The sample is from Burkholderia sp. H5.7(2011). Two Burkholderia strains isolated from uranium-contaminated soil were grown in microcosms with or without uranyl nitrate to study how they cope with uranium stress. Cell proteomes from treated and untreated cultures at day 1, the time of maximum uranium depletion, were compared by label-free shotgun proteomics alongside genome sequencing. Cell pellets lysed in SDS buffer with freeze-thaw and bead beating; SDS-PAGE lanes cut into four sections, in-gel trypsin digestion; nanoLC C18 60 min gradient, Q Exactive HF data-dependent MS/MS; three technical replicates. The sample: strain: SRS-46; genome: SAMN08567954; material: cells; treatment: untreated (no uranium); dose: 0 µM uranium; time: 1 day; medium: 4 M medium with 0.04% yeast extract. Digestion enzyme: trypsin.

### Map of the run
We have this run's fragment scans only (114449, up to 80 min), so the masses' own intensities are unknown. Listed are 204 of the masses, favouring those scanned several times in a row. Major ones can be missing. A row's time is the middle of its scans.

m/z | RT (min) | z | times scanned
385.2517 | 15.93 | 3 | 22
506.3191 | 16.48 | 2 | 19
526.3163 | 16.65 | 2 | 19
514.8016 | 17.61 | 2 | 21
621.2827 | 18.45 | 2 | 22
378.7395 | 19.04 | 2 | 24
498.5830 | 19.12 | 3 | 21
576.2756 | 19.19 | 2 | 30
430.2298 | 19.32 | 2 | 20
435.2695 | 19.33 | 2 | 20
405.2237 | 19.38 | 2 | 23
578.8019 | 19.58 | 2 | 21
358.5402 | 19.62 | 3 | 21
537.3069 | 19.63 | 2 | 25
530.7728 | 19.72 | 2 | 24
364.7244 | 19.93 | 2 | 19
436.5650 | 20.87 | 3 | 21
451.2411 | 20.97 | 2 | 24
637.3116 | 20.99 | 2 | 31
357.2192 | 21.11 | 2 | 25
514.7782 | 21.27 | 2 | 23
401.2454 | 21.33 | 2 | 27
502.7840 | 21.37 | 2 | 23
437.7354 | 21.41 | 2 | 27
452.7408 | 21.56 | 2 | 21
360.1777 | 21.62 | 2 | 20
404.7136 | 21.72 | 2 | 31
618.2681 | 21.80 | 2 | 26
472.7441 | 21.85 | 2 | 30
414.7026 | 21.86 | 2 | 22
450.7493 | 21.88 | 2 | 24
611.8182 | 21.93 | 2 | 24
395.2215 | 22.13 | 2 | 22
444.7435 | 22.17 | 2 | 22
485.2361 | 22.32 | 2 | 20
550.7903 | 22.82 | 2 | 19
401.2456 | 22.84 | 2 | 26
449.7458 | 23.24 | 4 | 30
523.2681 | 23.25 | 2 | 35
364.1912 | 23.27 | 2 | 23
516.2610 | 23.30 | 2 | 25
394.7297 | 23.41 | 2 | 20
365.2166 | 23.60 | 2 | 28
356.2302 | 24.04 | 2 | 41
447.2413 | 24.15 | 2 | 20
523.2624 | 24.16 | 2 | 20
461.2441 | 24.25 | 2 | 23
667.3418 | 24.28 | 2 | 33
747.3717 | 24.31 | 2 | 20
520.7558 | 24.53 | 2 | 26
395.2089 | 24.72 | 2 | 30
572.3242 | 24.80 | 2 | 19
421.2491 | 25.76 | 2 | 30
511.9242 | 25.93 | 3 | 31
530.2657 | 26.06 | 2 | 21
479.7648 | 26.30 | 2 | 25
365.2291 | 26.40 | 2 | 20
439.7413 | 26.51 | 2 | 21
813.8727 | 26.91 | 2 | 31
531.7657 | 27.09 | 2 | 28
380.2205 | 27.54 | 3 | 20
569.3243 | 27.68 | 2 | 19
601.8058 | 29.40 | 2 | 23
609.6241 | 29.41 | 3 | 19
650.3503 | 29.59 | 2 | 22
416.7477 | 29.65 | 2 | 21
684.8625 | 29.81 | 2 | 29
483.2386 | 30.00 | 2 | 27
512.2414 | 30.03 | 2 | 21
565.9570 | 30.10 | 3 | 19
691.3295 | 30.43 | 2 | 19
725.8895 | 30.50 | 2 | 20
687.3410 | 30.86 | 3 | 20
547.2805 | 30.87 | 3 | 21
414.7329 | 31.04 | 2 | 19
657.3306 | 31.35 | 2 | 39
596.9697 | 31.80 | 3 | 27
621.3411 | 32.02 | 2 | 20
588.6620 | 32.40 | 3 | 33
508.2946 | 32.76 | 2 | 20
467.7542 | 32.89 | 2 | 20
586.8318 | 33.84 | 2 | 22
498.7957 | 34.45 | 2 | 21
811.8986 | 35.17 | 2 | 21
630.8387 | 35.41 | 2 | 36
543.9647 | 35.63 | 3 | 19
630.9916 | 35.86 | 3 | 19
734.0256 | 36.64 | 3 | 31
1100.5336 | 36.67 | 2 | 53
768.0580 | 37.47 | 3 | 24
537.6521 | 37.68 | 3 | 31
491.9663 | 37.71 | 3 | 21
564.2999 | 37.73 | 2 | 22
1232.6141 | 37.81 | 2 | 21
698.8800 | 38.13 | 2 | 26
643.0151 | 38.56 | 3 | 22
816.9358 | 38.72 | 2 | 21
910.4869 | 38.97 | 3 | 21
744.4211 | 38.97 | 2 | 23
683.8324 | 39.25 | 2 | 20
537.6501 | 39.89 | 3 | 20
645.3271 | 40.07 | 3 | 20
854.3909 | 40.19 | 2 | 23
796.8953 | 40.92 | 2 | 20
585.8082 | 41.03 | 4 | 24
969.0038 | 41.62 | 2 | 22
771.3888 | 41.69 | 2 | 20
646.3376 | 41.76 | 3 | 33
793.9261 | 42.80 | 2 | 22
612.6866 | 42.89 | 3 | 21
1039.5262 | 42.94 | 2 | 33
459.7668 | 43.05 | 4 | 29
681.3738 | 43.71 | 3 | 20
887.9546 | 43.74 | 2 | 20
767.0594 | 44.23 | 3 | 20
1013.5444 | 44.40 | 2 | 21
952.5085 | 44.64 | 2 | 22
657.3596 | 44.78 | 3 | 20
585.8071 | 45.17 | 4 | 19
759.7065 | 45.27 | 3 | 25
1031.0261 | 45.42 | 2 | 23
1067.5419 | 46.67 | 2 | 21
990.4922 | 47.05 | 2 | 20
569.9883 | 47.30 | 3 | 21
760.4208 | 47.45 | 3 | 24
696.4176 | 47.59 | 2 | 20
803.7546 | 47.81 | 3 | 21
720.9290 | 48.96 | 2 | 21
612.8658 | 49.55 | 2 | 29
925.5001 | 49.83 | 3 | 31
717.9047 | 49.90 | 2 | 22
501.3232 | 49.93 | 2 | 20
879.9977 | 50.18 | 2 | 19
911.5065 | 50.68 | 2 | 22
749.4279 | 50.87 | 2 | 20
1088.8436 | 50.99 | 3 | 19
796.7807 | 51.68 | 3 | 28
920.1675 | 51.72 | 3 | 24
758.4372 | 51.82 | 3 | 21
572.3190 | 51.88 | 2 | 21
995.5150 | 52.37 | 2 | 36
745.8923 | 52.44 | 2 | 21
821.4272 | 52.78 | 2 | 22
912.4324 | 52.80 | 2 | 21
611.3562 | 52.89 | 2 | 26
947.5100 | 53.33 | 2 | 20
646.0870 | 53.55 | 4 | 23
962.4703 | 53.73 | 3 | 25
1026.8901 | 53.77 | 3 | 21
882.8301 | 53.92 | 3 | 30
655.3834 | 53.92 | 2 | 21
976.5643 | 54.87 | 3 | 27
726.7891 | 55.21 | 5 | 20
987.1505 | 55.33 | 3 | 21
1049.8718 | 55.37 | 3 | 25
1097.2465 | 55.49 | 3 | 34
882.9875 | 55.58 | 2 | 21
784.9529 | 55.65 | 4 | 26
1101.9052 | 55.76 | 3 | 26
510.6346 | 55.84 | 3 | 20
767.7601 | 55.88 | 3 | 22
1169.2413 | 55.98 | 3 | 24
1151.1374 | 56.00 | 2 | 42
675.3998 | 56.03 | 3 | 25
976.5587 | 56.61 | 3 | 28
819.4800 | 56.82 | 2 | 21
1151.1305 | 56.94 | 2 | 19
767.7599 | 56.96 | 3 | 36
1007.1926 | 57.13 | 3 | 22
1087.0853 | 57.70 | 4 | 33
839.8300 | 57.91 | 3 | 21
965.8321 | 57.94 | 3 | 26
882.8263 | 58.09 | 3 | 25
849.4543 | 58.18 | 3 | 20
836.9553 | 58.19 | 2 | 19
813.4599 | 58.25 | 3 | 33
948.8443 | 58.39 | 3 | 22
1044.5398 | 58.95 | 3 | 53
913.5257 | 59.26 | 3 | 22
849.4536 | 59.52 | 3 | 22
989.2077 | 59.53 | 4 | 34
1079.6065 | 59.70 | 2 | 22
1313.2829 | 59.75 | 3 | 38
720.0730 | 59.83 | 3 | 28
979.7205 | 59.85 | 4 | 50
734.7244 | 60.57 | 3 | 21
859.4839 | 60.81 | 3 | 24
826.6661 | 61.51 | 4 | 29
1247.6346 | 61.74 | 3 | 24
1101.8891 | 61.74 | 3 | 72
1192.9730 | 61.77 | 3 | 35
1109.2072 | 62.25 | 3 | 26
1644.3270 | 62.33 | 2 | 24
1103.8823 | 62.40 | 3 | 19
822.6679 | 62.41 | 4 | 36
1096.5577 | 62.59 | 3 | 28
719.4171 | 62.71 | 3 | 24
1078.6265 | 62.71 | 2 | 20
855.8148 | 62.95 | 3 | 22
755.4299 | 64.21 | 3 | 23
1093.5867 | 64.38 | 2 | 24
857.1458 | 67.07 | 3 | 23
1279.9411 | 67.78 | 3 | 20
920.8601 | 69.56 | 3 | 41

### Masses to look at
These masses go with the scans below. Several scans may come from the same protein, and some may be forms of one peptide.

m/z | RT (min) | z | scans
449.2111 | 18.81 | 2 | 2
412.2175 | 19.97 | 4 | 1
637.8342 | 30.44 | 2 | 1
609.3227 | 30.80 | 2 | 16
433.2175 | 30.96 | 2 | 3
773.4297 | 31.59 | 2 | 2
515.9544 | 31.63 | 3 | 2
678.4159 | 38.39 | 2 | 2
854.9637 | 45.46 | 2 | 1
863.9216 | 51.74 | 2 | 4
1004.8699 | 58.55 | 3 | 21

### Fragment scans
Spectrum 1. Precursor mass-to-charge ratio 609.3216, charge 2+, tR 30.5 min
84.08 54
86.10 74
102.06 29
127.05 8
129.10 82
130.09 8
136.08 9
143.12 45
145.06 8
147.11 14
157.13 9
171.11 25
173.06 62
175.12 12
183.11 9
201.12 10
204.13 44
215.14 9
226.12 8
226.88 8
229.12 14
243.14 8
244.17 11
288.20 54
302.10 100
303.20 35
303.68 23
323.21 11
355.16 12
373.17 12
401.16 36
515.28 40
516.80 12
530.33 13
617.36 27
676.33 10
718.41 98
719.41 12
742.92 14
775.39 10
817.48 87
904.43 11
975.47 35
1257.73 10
Ion assignments:
  84.08 Imm-K-NH3
  86.10 Imm-L/I
  102.06 Imm-E
  129.10 y1-H2O+
  130.09 y1-NH3+
  143.12 internal-GL-CO
  145.06 a2+
  147.11 y1+
  171.11 internal-GL
  173.06 b2+
  183.11 internal-VT-H2O
  201.12 internal-VT
  204.13 y2+
  229.12 internal-EV
  302.10 b3+
  303.20 y3+
  373.17 a4+
  401.16 b4+
  530.33 y6+
  617.36 y7+
  718.41 y8+
  817.48 y9+
Leading candidate: GDEVVTSGGLVGK
Estimated confidence: very high, 99%
From: Sec translocon accessory complex subunit YajC (VL15_31935, A0A0J5WET7, Burkholderia cepacia)

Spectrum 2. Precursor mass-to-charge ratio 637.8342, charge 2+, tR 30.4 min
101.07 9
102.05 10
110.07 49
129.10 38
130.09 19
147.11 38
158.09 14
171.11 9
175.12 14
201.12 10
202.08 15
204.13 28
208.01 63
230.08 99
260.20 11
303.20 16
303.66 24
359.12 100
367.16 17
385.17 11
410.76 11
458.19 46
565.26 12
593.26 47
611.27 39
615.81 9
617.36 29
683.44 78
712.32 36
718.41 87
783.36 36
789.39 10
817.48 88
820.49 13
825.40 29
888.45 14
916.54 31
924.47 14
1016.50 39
Relative to scan 1, the neutral mass is about 57.03 Da heavier. Recurring here: scan 1's y1+, y2+, y3+, y7+, y8+ and y9+. Moved by the same mass: scan 1's b2+ to 230.08, b3+ to 359.12, b4+ to 458.19.
Ion assignments:
  102.05 Imm-E
  129.10 y1-H2O+
  130.09 y1-NH3+
  147.11 y1+
  171.11 internal-GL
  201.12 internal-VT
  202.08 a2+
  204.13 y2+
  230.08 b2+
  303.20 y3+
  359.12 b3+
  458.19 b4+
  617.36 y7+
  718.41 y8+
  817.48 y9+
  916.54 y10+
Leading candidate: [+57.0215]-GDEVVTSGGLVGK
Estimated confidence: moderate, 65%
Not ruled out: GD[+57.0215]EVVTSGGLVGK - very low, 10%; something unlisted - very low, 25%
From: Sec translocon accessory complex subunit YajC (VL15_31935, A0A0J5WET7, Burkholderia cepacia), if the peptide is right

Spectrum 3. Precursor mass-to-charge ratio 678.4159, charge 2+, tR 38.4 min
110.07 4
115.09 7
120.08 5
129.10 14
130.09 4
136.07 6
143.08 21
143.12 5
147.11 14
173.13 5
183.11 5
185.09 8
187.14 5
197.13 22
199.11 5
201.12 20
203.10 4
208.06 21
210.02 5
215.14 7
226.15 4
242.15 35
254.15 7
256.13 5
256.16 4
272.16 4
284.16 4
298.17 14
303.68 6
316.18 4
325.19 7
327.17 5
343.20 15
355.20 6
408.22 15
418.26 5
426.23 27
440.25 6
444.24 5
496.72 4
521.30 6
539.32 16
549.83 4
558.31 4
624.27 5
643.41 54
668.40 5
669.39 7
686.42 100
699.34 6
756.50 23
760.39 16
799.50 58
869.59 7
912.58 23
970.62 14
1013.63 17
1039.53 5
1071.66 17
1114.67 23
Ion assignments:
  115.09 a2+
  129.10 y1-H2O+
  130.09 y1-NH3+
  143.08 b2+
  147.11 y1+
  173.13 internal-VT-CO
  183.11 internal-VT-H2O
  185.09 internal-TT-H2O
  187.14 internal-TI-CO
  197.13 internal-TI-H2O
  201.12 internal-VT
  203.10 internal-TT
  215.14 internal-TI
  242.15 b3+
  254.15 internal-AVT-H2O
  272.16 internal-AVT
  298.17 internal-TTI-H2O
  316.18 internal-TTI
  325.19 b4-H2O+
  343.20 b4+
  418.26 y4+
  426.23 b5-H2O+
  444.24 b5+
  539.32 b6-H2O+
  668.40 y6-H2O+
  669.39 y6-NH3+
  686.42 y6+
  799.50 y7+
  912.58 y8+
  1013.63 y9+
  1114.67 y10+
Leading candidate: AAVTTILPK[+43.0058]GTIK
Estimated confidence: high, 90%
From: Sec translocon accessory complex subunit YajC (VL15_31935, A0A0J5WET7, Burkholderia cepacia)

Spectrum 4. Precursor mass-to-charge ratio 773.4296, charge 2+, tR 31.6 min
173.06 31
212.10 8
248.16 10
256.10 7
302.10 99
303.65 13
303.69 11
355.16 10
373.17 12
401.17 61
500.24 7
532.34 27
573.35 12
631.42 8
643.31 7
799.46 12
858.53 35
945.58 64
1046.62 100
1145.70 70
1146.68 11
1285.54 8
Against scan 1, this peptide measures about 328.22 Da heavier. The peaks in common include scan 1's b2+, b3+ and b4+. Shifted by that mass: that scan's y2+ to 532.34 (y5+ here), y3+ to 631.42 (y6+ here), y6+ to 858.53 (y9+ here), y7+ to 945.58 (y10+ here), y8+ to 1046.62 (y11+ here).
Ion assignments:
  173.06 b2+
  248.16 y2+
  302.10 b3+
  373.17 a4+
  401.17 b4+
  500.24 b5+
  532.34 y5+
  573.35 y12++
  631.42 y6+
  858.53 y9+
  945.58 y10+
  1046.62 y11+
  1145.70 y12+
Leading candidate: GDEVVTSGGLVGKVTK
Estimated confidence: very high, 99%
From: Sec translocon accessory complex subunit YajC (VL15_31935, A0A0J5WET7, Burkholderia cepacia)

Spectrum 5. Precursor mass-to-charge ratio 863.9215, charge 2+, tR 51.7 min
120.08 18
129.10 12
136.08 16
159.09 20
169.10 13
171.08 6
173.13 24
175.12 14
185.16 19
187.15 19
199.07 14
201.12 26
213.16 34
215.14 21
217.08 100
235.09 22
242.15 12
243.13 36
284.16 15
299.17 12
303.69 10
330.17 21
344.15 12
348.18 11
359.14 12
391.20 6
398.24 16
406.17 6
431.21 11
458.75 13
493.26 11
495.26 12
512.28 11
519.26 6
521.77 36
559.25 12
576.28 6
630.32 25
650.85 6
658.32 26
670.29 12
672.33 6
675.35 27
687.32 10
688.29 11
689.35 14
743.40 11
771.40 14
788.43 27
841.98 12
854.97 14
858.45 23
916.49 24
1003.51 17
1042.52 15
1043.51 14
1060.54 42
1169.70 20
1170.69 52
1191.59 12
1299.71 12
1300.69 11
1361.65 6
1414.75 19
Ion assignments: none made
Leading candidate: no reliable match

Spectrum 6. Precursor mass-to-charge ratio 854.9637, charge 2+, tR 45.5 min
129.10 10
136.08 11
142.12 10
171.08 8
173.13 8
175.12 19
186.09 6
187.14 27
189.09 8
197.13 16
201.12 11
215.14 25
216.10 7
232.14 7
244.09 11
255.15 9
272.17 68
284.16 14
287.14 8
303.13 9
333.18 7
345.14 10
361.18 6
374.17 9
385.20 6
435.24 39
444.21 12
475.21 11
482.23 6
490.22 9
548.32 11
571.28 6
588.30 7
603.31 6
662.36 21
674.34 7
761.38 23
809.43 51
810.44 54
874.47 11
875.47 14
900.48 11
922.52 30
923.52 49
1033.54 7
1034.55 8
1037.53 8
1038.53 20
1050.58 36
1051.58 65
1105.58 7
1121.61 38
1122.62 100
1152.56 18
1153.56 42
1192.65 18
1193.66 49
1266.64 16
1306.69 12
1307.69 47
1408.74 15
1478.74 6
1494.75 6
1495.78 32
Ion assignments:
  136.08 Imm-Y
  175.12 y1+
  187.14 a2+
  197.13 b2-H2O+
  215.14 b2+
  255.15 y2-NH3+
  272.17 y2+
  284.16 b3-H2O+
  287.14 internal-TNA
  303.13 internal-STN
  374.17 internal-STNA
  385.20 b4-H2O+
  435.24 y3+
  548.32 y4+
  571.28 b6-NH3+
  588.30 b6+
  662.36 y5+
  809.43 y6+
  900.48 b9+
  922.52 y7+
  1033.54 y8-NH3+
  1034.55 y8-NH3+ M+1
  1050.58 y8+
  1121.61 y9+
  1192.65 y10+
  1306.69 y11+
Leading candidate: ITSTNAAQIFNLYPR
Estimated confidence: very high, 99%
From: D-hydantoinase/dihydropyrimidinase (hydA, A0AA89CGJ6, Burkholderia cepacia)
Another precursor seems to contribute: VTDQIDYLSAIEEGR (2+), giving b2+ 201.12, y2+ 232.14, y3+ 361.18, b4+ 444.21, y4+ 490.22, y5+ 603.31, y6+ 674.34, y7+ 761.38, y8+ 874.47, y9+ 1037.53, y10+ 1152.56

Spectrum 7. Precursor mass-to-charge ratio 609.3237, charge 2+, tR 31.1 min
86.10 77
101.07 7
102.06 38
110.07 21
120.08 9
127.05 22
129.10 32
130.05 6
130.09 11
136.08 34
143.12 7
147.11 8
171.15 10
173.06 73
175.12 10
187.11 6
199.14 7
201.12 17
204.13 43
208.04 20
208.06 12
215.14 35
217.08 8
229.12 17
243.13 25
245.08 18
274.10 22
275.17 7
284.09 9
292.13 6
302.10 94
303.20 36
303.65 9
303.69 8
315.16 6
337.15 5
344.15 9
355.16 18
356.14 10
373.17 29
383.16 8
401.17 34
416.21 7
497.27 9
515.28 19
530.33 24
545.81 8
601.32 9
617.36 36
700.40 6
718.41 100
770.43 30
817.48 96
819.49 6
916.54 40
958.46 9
The same precursor as scan 1. Recurring here: that scan's b4+, y1+, y2+, y3+, y6+, y7+, y8+ and y9+.
Ion assignments:
  86.10 Imm-L/I
  102.06 Imm-E
  129.10 y1-H2O+
  130.09 y1-NH3+
  147.11 y1+
  171.15 internal-VV-CO
  173.06 b2+
  187.11 y2-NH3+
  199.14 internal-VV
  201.12 internal-VT
  204.13 y2+
  217.08 internal-DE-CO
  229.12 internal-EV
  245.08 internal-DE
  274.10 a3+
  284.09 b3-H2O+
  302.10 b3+
  303.20 y3+
  315.16 internal-SGGL
  344.15 internal-DEV
  373.17 a4+
  383.16 b4-H2O+
  401.17 b4+
  530.33 y6+
  617.36 y7+
  700.40 y8-H2O+
  718.41 y8+
  817.48 y9+
  916.54 y10+
Leading candidate: GDEVVTSGGLVGK
Estimated confidence: very high, 99%
From: Sec translocon accessory complex subunit YajC (VL15_31935, A0A0J5WET7, Burkholderia cepacia)

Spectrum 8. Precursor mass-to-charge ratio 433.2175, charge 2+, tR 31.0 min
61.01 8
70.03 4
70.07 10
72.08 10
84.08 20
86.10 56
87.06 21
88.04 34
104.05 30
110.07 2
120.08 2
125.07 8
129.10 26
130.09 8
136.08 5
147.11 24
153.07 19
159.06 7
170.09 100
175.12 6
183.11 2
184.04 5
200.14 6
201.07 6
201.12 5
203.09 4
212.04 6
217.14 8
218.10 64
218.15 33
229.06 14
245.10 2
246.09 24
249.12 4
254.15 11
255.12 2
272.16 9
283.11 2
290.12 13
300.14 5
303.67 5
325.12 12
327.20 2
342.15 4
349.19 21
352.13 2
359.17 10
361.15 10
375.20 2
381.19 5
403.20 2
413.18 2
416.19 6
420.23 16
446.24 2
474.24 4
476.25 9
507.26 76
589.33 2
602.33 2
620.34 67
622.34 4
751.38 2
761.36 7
Ion assignments:
  84.08 Imm-K-NH3
  86.10 Imm-L/I
  87.06 a1+
  104.05 Imm-M
  129.10 y1-H2O+
  130.09 y1-NH3+
  147.11 y1+
  200.14 y2-H2O+
  201.12 y2-NH3+
  203.09 internal-AM
  218.10 a2+
  218.15 y2+
  229.06 b2-NH3+
  246.09 b2+
  254.15 internal-LSA-H2O
  272.16 internal-LSA
  290.12 internal-SAM
  342.15 b3-NH3+
  349.19 y3+
  359.17 b3+
  361.15 internal-SAMA
  403.20 y4-NH3+
  420.23 y4+
  507.26 y5+
  602.33 y6-H2O+
  620.34 y6+
  751.38 y7+
Leading candidate: NMLSAMAK
Estimated confidence: very high, 99%
From: Sec translocon accessory complex subunit YajC (VL15_31935, A0A0J5WET7, Burkholderia cepacia)

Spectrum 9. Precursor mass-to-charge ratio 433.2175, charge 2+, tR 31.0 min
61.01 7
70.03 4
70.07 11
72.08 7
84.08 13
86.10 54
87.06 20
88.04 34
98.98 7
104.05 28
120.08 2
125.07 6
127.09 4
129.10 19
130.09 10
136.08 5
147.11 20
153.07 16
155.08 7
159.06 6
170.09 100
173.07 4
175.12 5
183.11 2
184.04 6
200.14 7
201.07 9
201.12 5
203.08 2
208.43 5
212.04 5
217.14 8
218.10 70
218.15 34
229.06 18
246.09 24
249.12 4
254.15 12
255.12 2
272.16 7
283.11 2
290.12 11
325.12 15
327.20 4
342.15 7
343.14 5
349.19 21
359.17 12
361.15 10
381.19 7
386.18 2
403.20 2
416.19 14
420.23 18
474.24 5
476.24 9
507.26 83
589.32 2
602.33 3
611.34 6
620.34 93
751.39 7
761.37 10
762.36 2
The same precursor as scan 8 and at about the same time. Shared peaks include that scan's b3+, y1+, y2+, y3+, y4+, y5+, y6+ and y7+.
Ion assignments:
  84.08 Imm-K-NH3
  86.10 Imm-L/I
  87.06 a1+
  104.05 Imm-M
  129.10 y1-H2O+
  130.09 y1-NH3+
  147.11 y1+
  200.14 y2-H2O+
  201.12 y2-NH3+
  203.08 internal-AM
  218.10 a2+
  218.15 y2+
  229.06 b2-NH3+
  246.09 b2+
  254.15 internal-LSA-H2O
  272.16 internal-LSA
  290.12 internal-SAM
  342.15 b3-NH3+
  349.19 y3+
  359.17 b3+
  361.15 internal-SAMA
  403.20 y4-NH3+
  420.23 y4+
  507.26 y5+
  602.33 y6-H2O+
  620.34 y6+
  751.39 y7+
Leading candidate: NMLSAMAK
Estimated confidence: very high, 99%
From: Sec translocon accessory complex subunit YajC (VL15_31935, A0A0J5WET7, Burkholderia cepacia)

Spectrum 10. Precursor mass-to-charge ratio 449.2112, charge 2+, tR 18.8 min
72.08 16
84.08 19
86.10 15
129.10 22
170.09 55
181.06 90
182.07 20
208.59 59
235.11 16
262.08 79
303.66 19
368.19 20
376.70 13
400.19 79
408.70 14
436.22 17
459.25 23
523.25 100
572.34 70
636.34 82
Ion assignments:
  84.08 Imm-K-NH3
  86.10 Imm-L/I
  129.10 y1-H2O+
  262.08 b2+
  436.22 y4+
  459.25 y5-CH4SO+
  523.25 y5+
  572.34 y6-CH4SO+
  636.34 y6+
Leading candidate: NM[+15.9949]LSAM[+15.9949]AK
Estimated confidence: high, 90%
From: Sec translocon accessory complex subunit YajC (VL15_31935, A0A0J5WET7, Burkholderia cepacia)

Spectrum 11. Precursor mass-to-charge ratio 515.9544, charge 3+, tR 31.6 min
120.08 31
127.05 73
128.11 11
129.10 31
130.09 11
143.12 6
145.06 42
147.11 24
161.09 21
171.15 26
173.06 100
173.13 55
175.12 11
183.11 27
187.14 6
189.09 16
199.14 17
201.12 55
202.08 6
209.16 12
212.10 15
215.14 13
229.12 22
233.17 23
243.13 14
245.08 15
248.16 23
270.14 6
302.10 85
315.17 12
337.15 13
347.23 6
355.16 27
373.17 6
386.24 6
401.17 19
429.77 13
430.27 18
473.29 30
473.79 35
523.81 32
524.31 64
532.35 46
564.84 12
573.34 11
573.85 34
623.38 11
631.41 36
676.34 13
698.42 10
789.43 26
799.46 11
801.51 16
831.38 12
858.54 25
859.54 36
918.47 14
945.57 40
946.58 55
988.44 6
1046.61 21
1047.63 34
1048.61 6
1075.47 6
The same neutral mass as scan 4, in a different charge state and at about the same time. The peaks in common include that scan's b4+, y2+, y5+, y6+, y9+, y10+, y11+ and y12++.
Ion assignments:
  129.10 y1-H2O+
  130.09 y1-NH3+
  145.06 a2+
  147.11 y1+
  173.06 b2+
  202.08 internal-SGG
  248.16 y2+
  302.10 b3+
  315.17 internal-SGGL
  347.23 y3+
  373.17 a4+
  386.24 internal-GKVT
  401.17 b4+
  429.77 y9++
  473.29 y10++
  473.79 y10++ M+1
  523.81 y11++
  532.35 y5+
  564.84 y12-NH3++
  573.34 y12++
  631.41 y6+
  801.51 y8+
  858.54 y9+
  945.57 y10+
  1046.61 y11+
Leading candidate: GDEVVTSGGLVGKVTK
Estimated confidence: very high, 99%
From: Sec translocon accessory complex subunit YajC (VL15_31935, A0A0J5WET7, Burkholderia cepacia)

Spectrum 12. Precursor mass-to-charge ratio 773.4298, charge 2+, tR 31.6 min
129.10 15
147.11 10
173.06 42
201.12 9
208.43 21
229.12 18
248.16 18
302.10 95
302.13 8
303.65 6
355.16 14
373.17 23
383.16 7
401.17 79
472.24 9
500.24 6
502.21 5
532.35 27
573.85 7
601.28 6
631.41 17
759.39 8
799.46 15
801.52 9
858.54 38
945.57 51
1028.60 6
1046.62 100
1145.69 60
The same precursor as scan 4 and at about the same time. The peaks in common include scan 4's b5+, y2+, y5+, y6+, y9+, y10+, y11+ and y12+.
Ion assignments:
  129.10 y1-H2O+
  147.11 y1+
  173.06 b2+
  201.12 internal-VT
  229.12 internal-EV
  248.16 y2+
  302.10 b3+
  373.17 a4+
  383.16 b4-H2O+
  401.17 b4+
  472.24 a5+
  500.24 b5+
  532.35 y5+
  601.28 b6+
  631.41 y6+
  801.52 y8+
  858.54 y9+
  945.57 y10+
  1028.60 y11-H2O+
  1046.62 y11+
  1145.69 y12+
Leading candidate: GDEVVTSGGLVGKVTK
Estimated confidence: very high, 99%
From: Sec translocon accessory complex subunit YajC (VL15_31935, A0A0J5WET7, Burkholderia cepacia)

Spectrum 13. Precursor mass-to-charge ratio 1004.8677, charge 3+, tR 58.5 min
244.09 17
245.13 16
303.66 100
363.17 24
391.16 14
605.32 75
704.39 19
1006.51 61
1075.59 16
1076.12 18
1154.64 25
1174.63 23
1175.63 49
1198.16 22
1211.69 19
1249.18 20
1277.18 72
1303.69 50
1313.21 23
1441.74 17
Ion assignments: none made
Leading candidate: none found

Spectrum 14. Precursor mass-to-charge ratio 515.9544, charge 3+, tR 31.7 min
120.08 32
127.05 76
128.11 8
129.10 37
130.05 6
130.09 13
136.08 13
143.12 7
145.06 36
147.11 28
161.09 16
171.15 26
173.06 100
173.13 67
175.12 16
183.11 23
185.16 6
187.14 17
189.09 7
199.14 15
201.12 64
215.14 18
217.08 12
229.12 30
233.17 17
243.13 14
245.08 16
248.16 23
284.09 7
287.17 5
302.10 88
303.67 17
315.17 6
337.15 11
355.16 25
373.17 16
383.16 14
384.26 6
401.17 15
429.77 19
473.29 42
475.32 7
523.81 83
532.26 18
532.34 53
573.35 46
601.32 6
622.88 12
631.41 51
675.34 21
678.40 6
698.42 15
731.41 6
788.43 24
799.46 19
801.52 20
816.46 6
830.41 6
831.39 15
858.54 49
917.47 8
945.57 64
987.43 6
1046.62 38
Same precursor as scan 11 and at about the same time. The peaks in common include that scan's y8+, y9+, y9++, y10+, y10++, y11+, y11++ and y12++.
Ion assignments:
  129.10 y1-H2O+
  130.09 y1-NH3+
  145.06 a2+
  147.11 y1+
  161.09 internal-TS-CO
  171.15 internal-VV-CO
  173.06 b2+
  173.13 internal-VT-CO
  183.11 internal-VT-H2O
  189.09 internal-TS
  199.14 internal-VV
  201.12 internal-VT
  217.08 internal-DE-CO
  229.12 internal-EV
  245.08 internal-DE
  248.16 y2+
  284.09 b3-H2O+
  302.10 b3+
  315.17 internal-SGGL
  373.17 a4+
  383.16 b4-H2O+
  384.26 internal-VGKV
  401.17 b4+
  429.77 y9++
  473.29 y10++
  475.32 y4+
  523.81 y11++
  532.34 y5+
  573.35 y12++
  622.88 y13++
  631.41 y6+
  678.40 y14-H2O++
  801.52 y8+
  858.54 y9+
  945.57 y10+
  1046.62 y11+
Leading candidate: GDEVVTSGGLVGKVTK
Estimated confidence: very high, 99%
From: Sec translocon accessory complex subunit YajC (VL15_31935, A0A0J5WET7, Burkholderia cepacia)

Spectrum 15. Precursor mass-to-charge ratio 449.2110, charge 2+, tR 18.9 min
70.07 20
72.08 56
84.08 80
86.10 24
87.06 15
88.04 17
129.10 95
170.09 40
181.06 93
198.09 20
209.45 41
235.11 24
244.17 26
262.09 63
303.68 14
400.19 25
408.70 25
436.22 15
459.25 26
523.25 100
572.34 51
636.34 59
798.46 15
The same precursor as scan 10 and at about the same time. Shared peaks include that scan's b2+, y4+, y5+ and y6+.
Ion assignments:
  84.08 Imm-K-NH3
  86.10 Imm-L/I
  87.06 a1+
  129.10 y1-H2O+
  198.09 b2-CH4SO+
  262.09 b2+
  436.22 y4+
  459.25 y5-CH4SO+
  523.25 y5+
  572.34 y6-CH4SO+
  636.34 y6+
Leading candidate: NM[+15.9949]LSAM[+15.9949]AK
Estimated confidence: high, 90%
From: Sec translocon accessory complex subunit YajC (VL15_31935, A0A0J5WET7, Burkholderia cepacia)

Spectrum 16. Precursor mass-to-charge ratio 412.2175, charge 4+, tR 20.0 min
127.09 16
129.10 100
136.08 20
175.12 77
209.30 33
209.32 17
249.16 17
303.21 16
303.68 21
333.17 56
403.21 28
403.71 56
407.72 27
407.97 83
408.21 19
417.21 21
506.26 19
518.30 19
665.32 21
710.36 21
Ion assignments: none made
Leading candidate: not identified

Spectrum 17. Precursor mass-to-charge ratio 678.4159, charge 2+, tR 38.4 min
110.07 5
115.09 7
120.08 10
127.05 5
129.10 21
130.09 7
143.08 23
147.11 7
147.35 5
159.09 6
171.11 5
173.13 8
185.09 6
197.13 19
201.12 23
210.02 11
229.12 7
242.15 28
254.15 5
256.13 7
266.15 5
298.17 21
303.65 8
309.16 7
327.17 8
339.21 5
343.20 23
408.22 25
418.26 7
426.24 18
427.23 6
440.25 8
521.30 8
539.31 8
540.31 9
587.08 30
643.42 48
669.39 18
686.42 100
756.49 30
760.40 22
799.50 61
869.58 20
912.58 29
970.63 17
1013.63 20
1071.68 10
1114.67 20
The same precursor as scan 3 and at about the same time. The peaks in common include that scan's b4+, y1+, y4+, y6+, y7+, y8+, y9+ and y10+.
Ion assignments:
  115.09 a2+
  129.10 y1-H2O+
  130.09 y1-NH3+
  143.08 b2+
  147.11 y1+
  171.11 internal-AV
  173.13 internal-VT-CO
  201.12 internal-VT
  242.15 b3+
  343.20 b4+
  418.26 y4+
  426.24 b5-H2O+
  427.23 internal-PK[+43.0058]GT
  539.31 b6-H2O+
  540.31 b11-NH3++
  669.39 y6-NH3+
  686.42 y6+
  799.50 y7+
  912.58 y8+
  1013.63 y9+
  1114.67 y10+
Leading candidate: AAVTTILPK[+43.0058]GTIK
Estimated confidence: high, 90%
From: Sec translocon accessory complex subunit YajC (VL15_31935, A0A0J5WET7, Burkholderia cepacia)

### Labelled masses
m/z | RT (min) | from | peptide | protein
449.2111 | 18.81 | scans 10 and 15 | NM[+15.9949]LSAM[+15.9949]AK | Sec translocon accessory complex subunit YajC (A0A0J5WET7)
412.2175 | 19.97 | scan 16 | not assigned | -
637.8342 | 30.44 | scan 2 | [+57.0215]-GDEVVTSGGLVGK (uncertain) | Sec translocon accessory complex subunit YajC (A0A0J5WET7), if the peptide is right
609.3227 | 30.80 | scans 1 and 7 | GDEVVTSGGLVGK | Sec translocon accessory complex subunit YajC (A0A0J5WET7)
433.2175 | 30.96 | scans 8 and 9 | NMLSAMAK | Sec translocon accessory complex subunit YajC (A0A0J5WET7)
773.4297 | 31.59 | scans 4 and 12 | GDEVVTSGGLVGKVTK | Sec translocon accessory complex subunit YajC (A0A0J5WET7)
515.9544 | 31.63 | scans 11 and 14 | GDEVVTSGGLVGKVTK | Sec translocon accessory complex subunit YajC (A0A0J5WET7)
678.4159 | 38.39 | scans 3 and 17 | AAVTTILPK[+43.0058]GTIK | Sec translocon accessory complex subunit YajC (A0A0J5WET7)
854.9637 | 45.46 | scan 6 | ITSTNAAQIFNLYPR | hydA
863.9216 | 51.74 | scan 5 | not assigned | -
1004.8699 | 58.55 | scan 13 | not assigned | -

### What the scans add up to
- Scans 1, 3, 4, 7, 8, 9, 10, 11, 12, 14, 15 and 17: 4 peptides of Sec translocon accessory complex subunit YajC (VL15_31935, A0A0J5WET7, Burkholderia cepacia). These scans cover residues 49-72 and 93-105 of its 107 residues. Scan 2 may belong here too.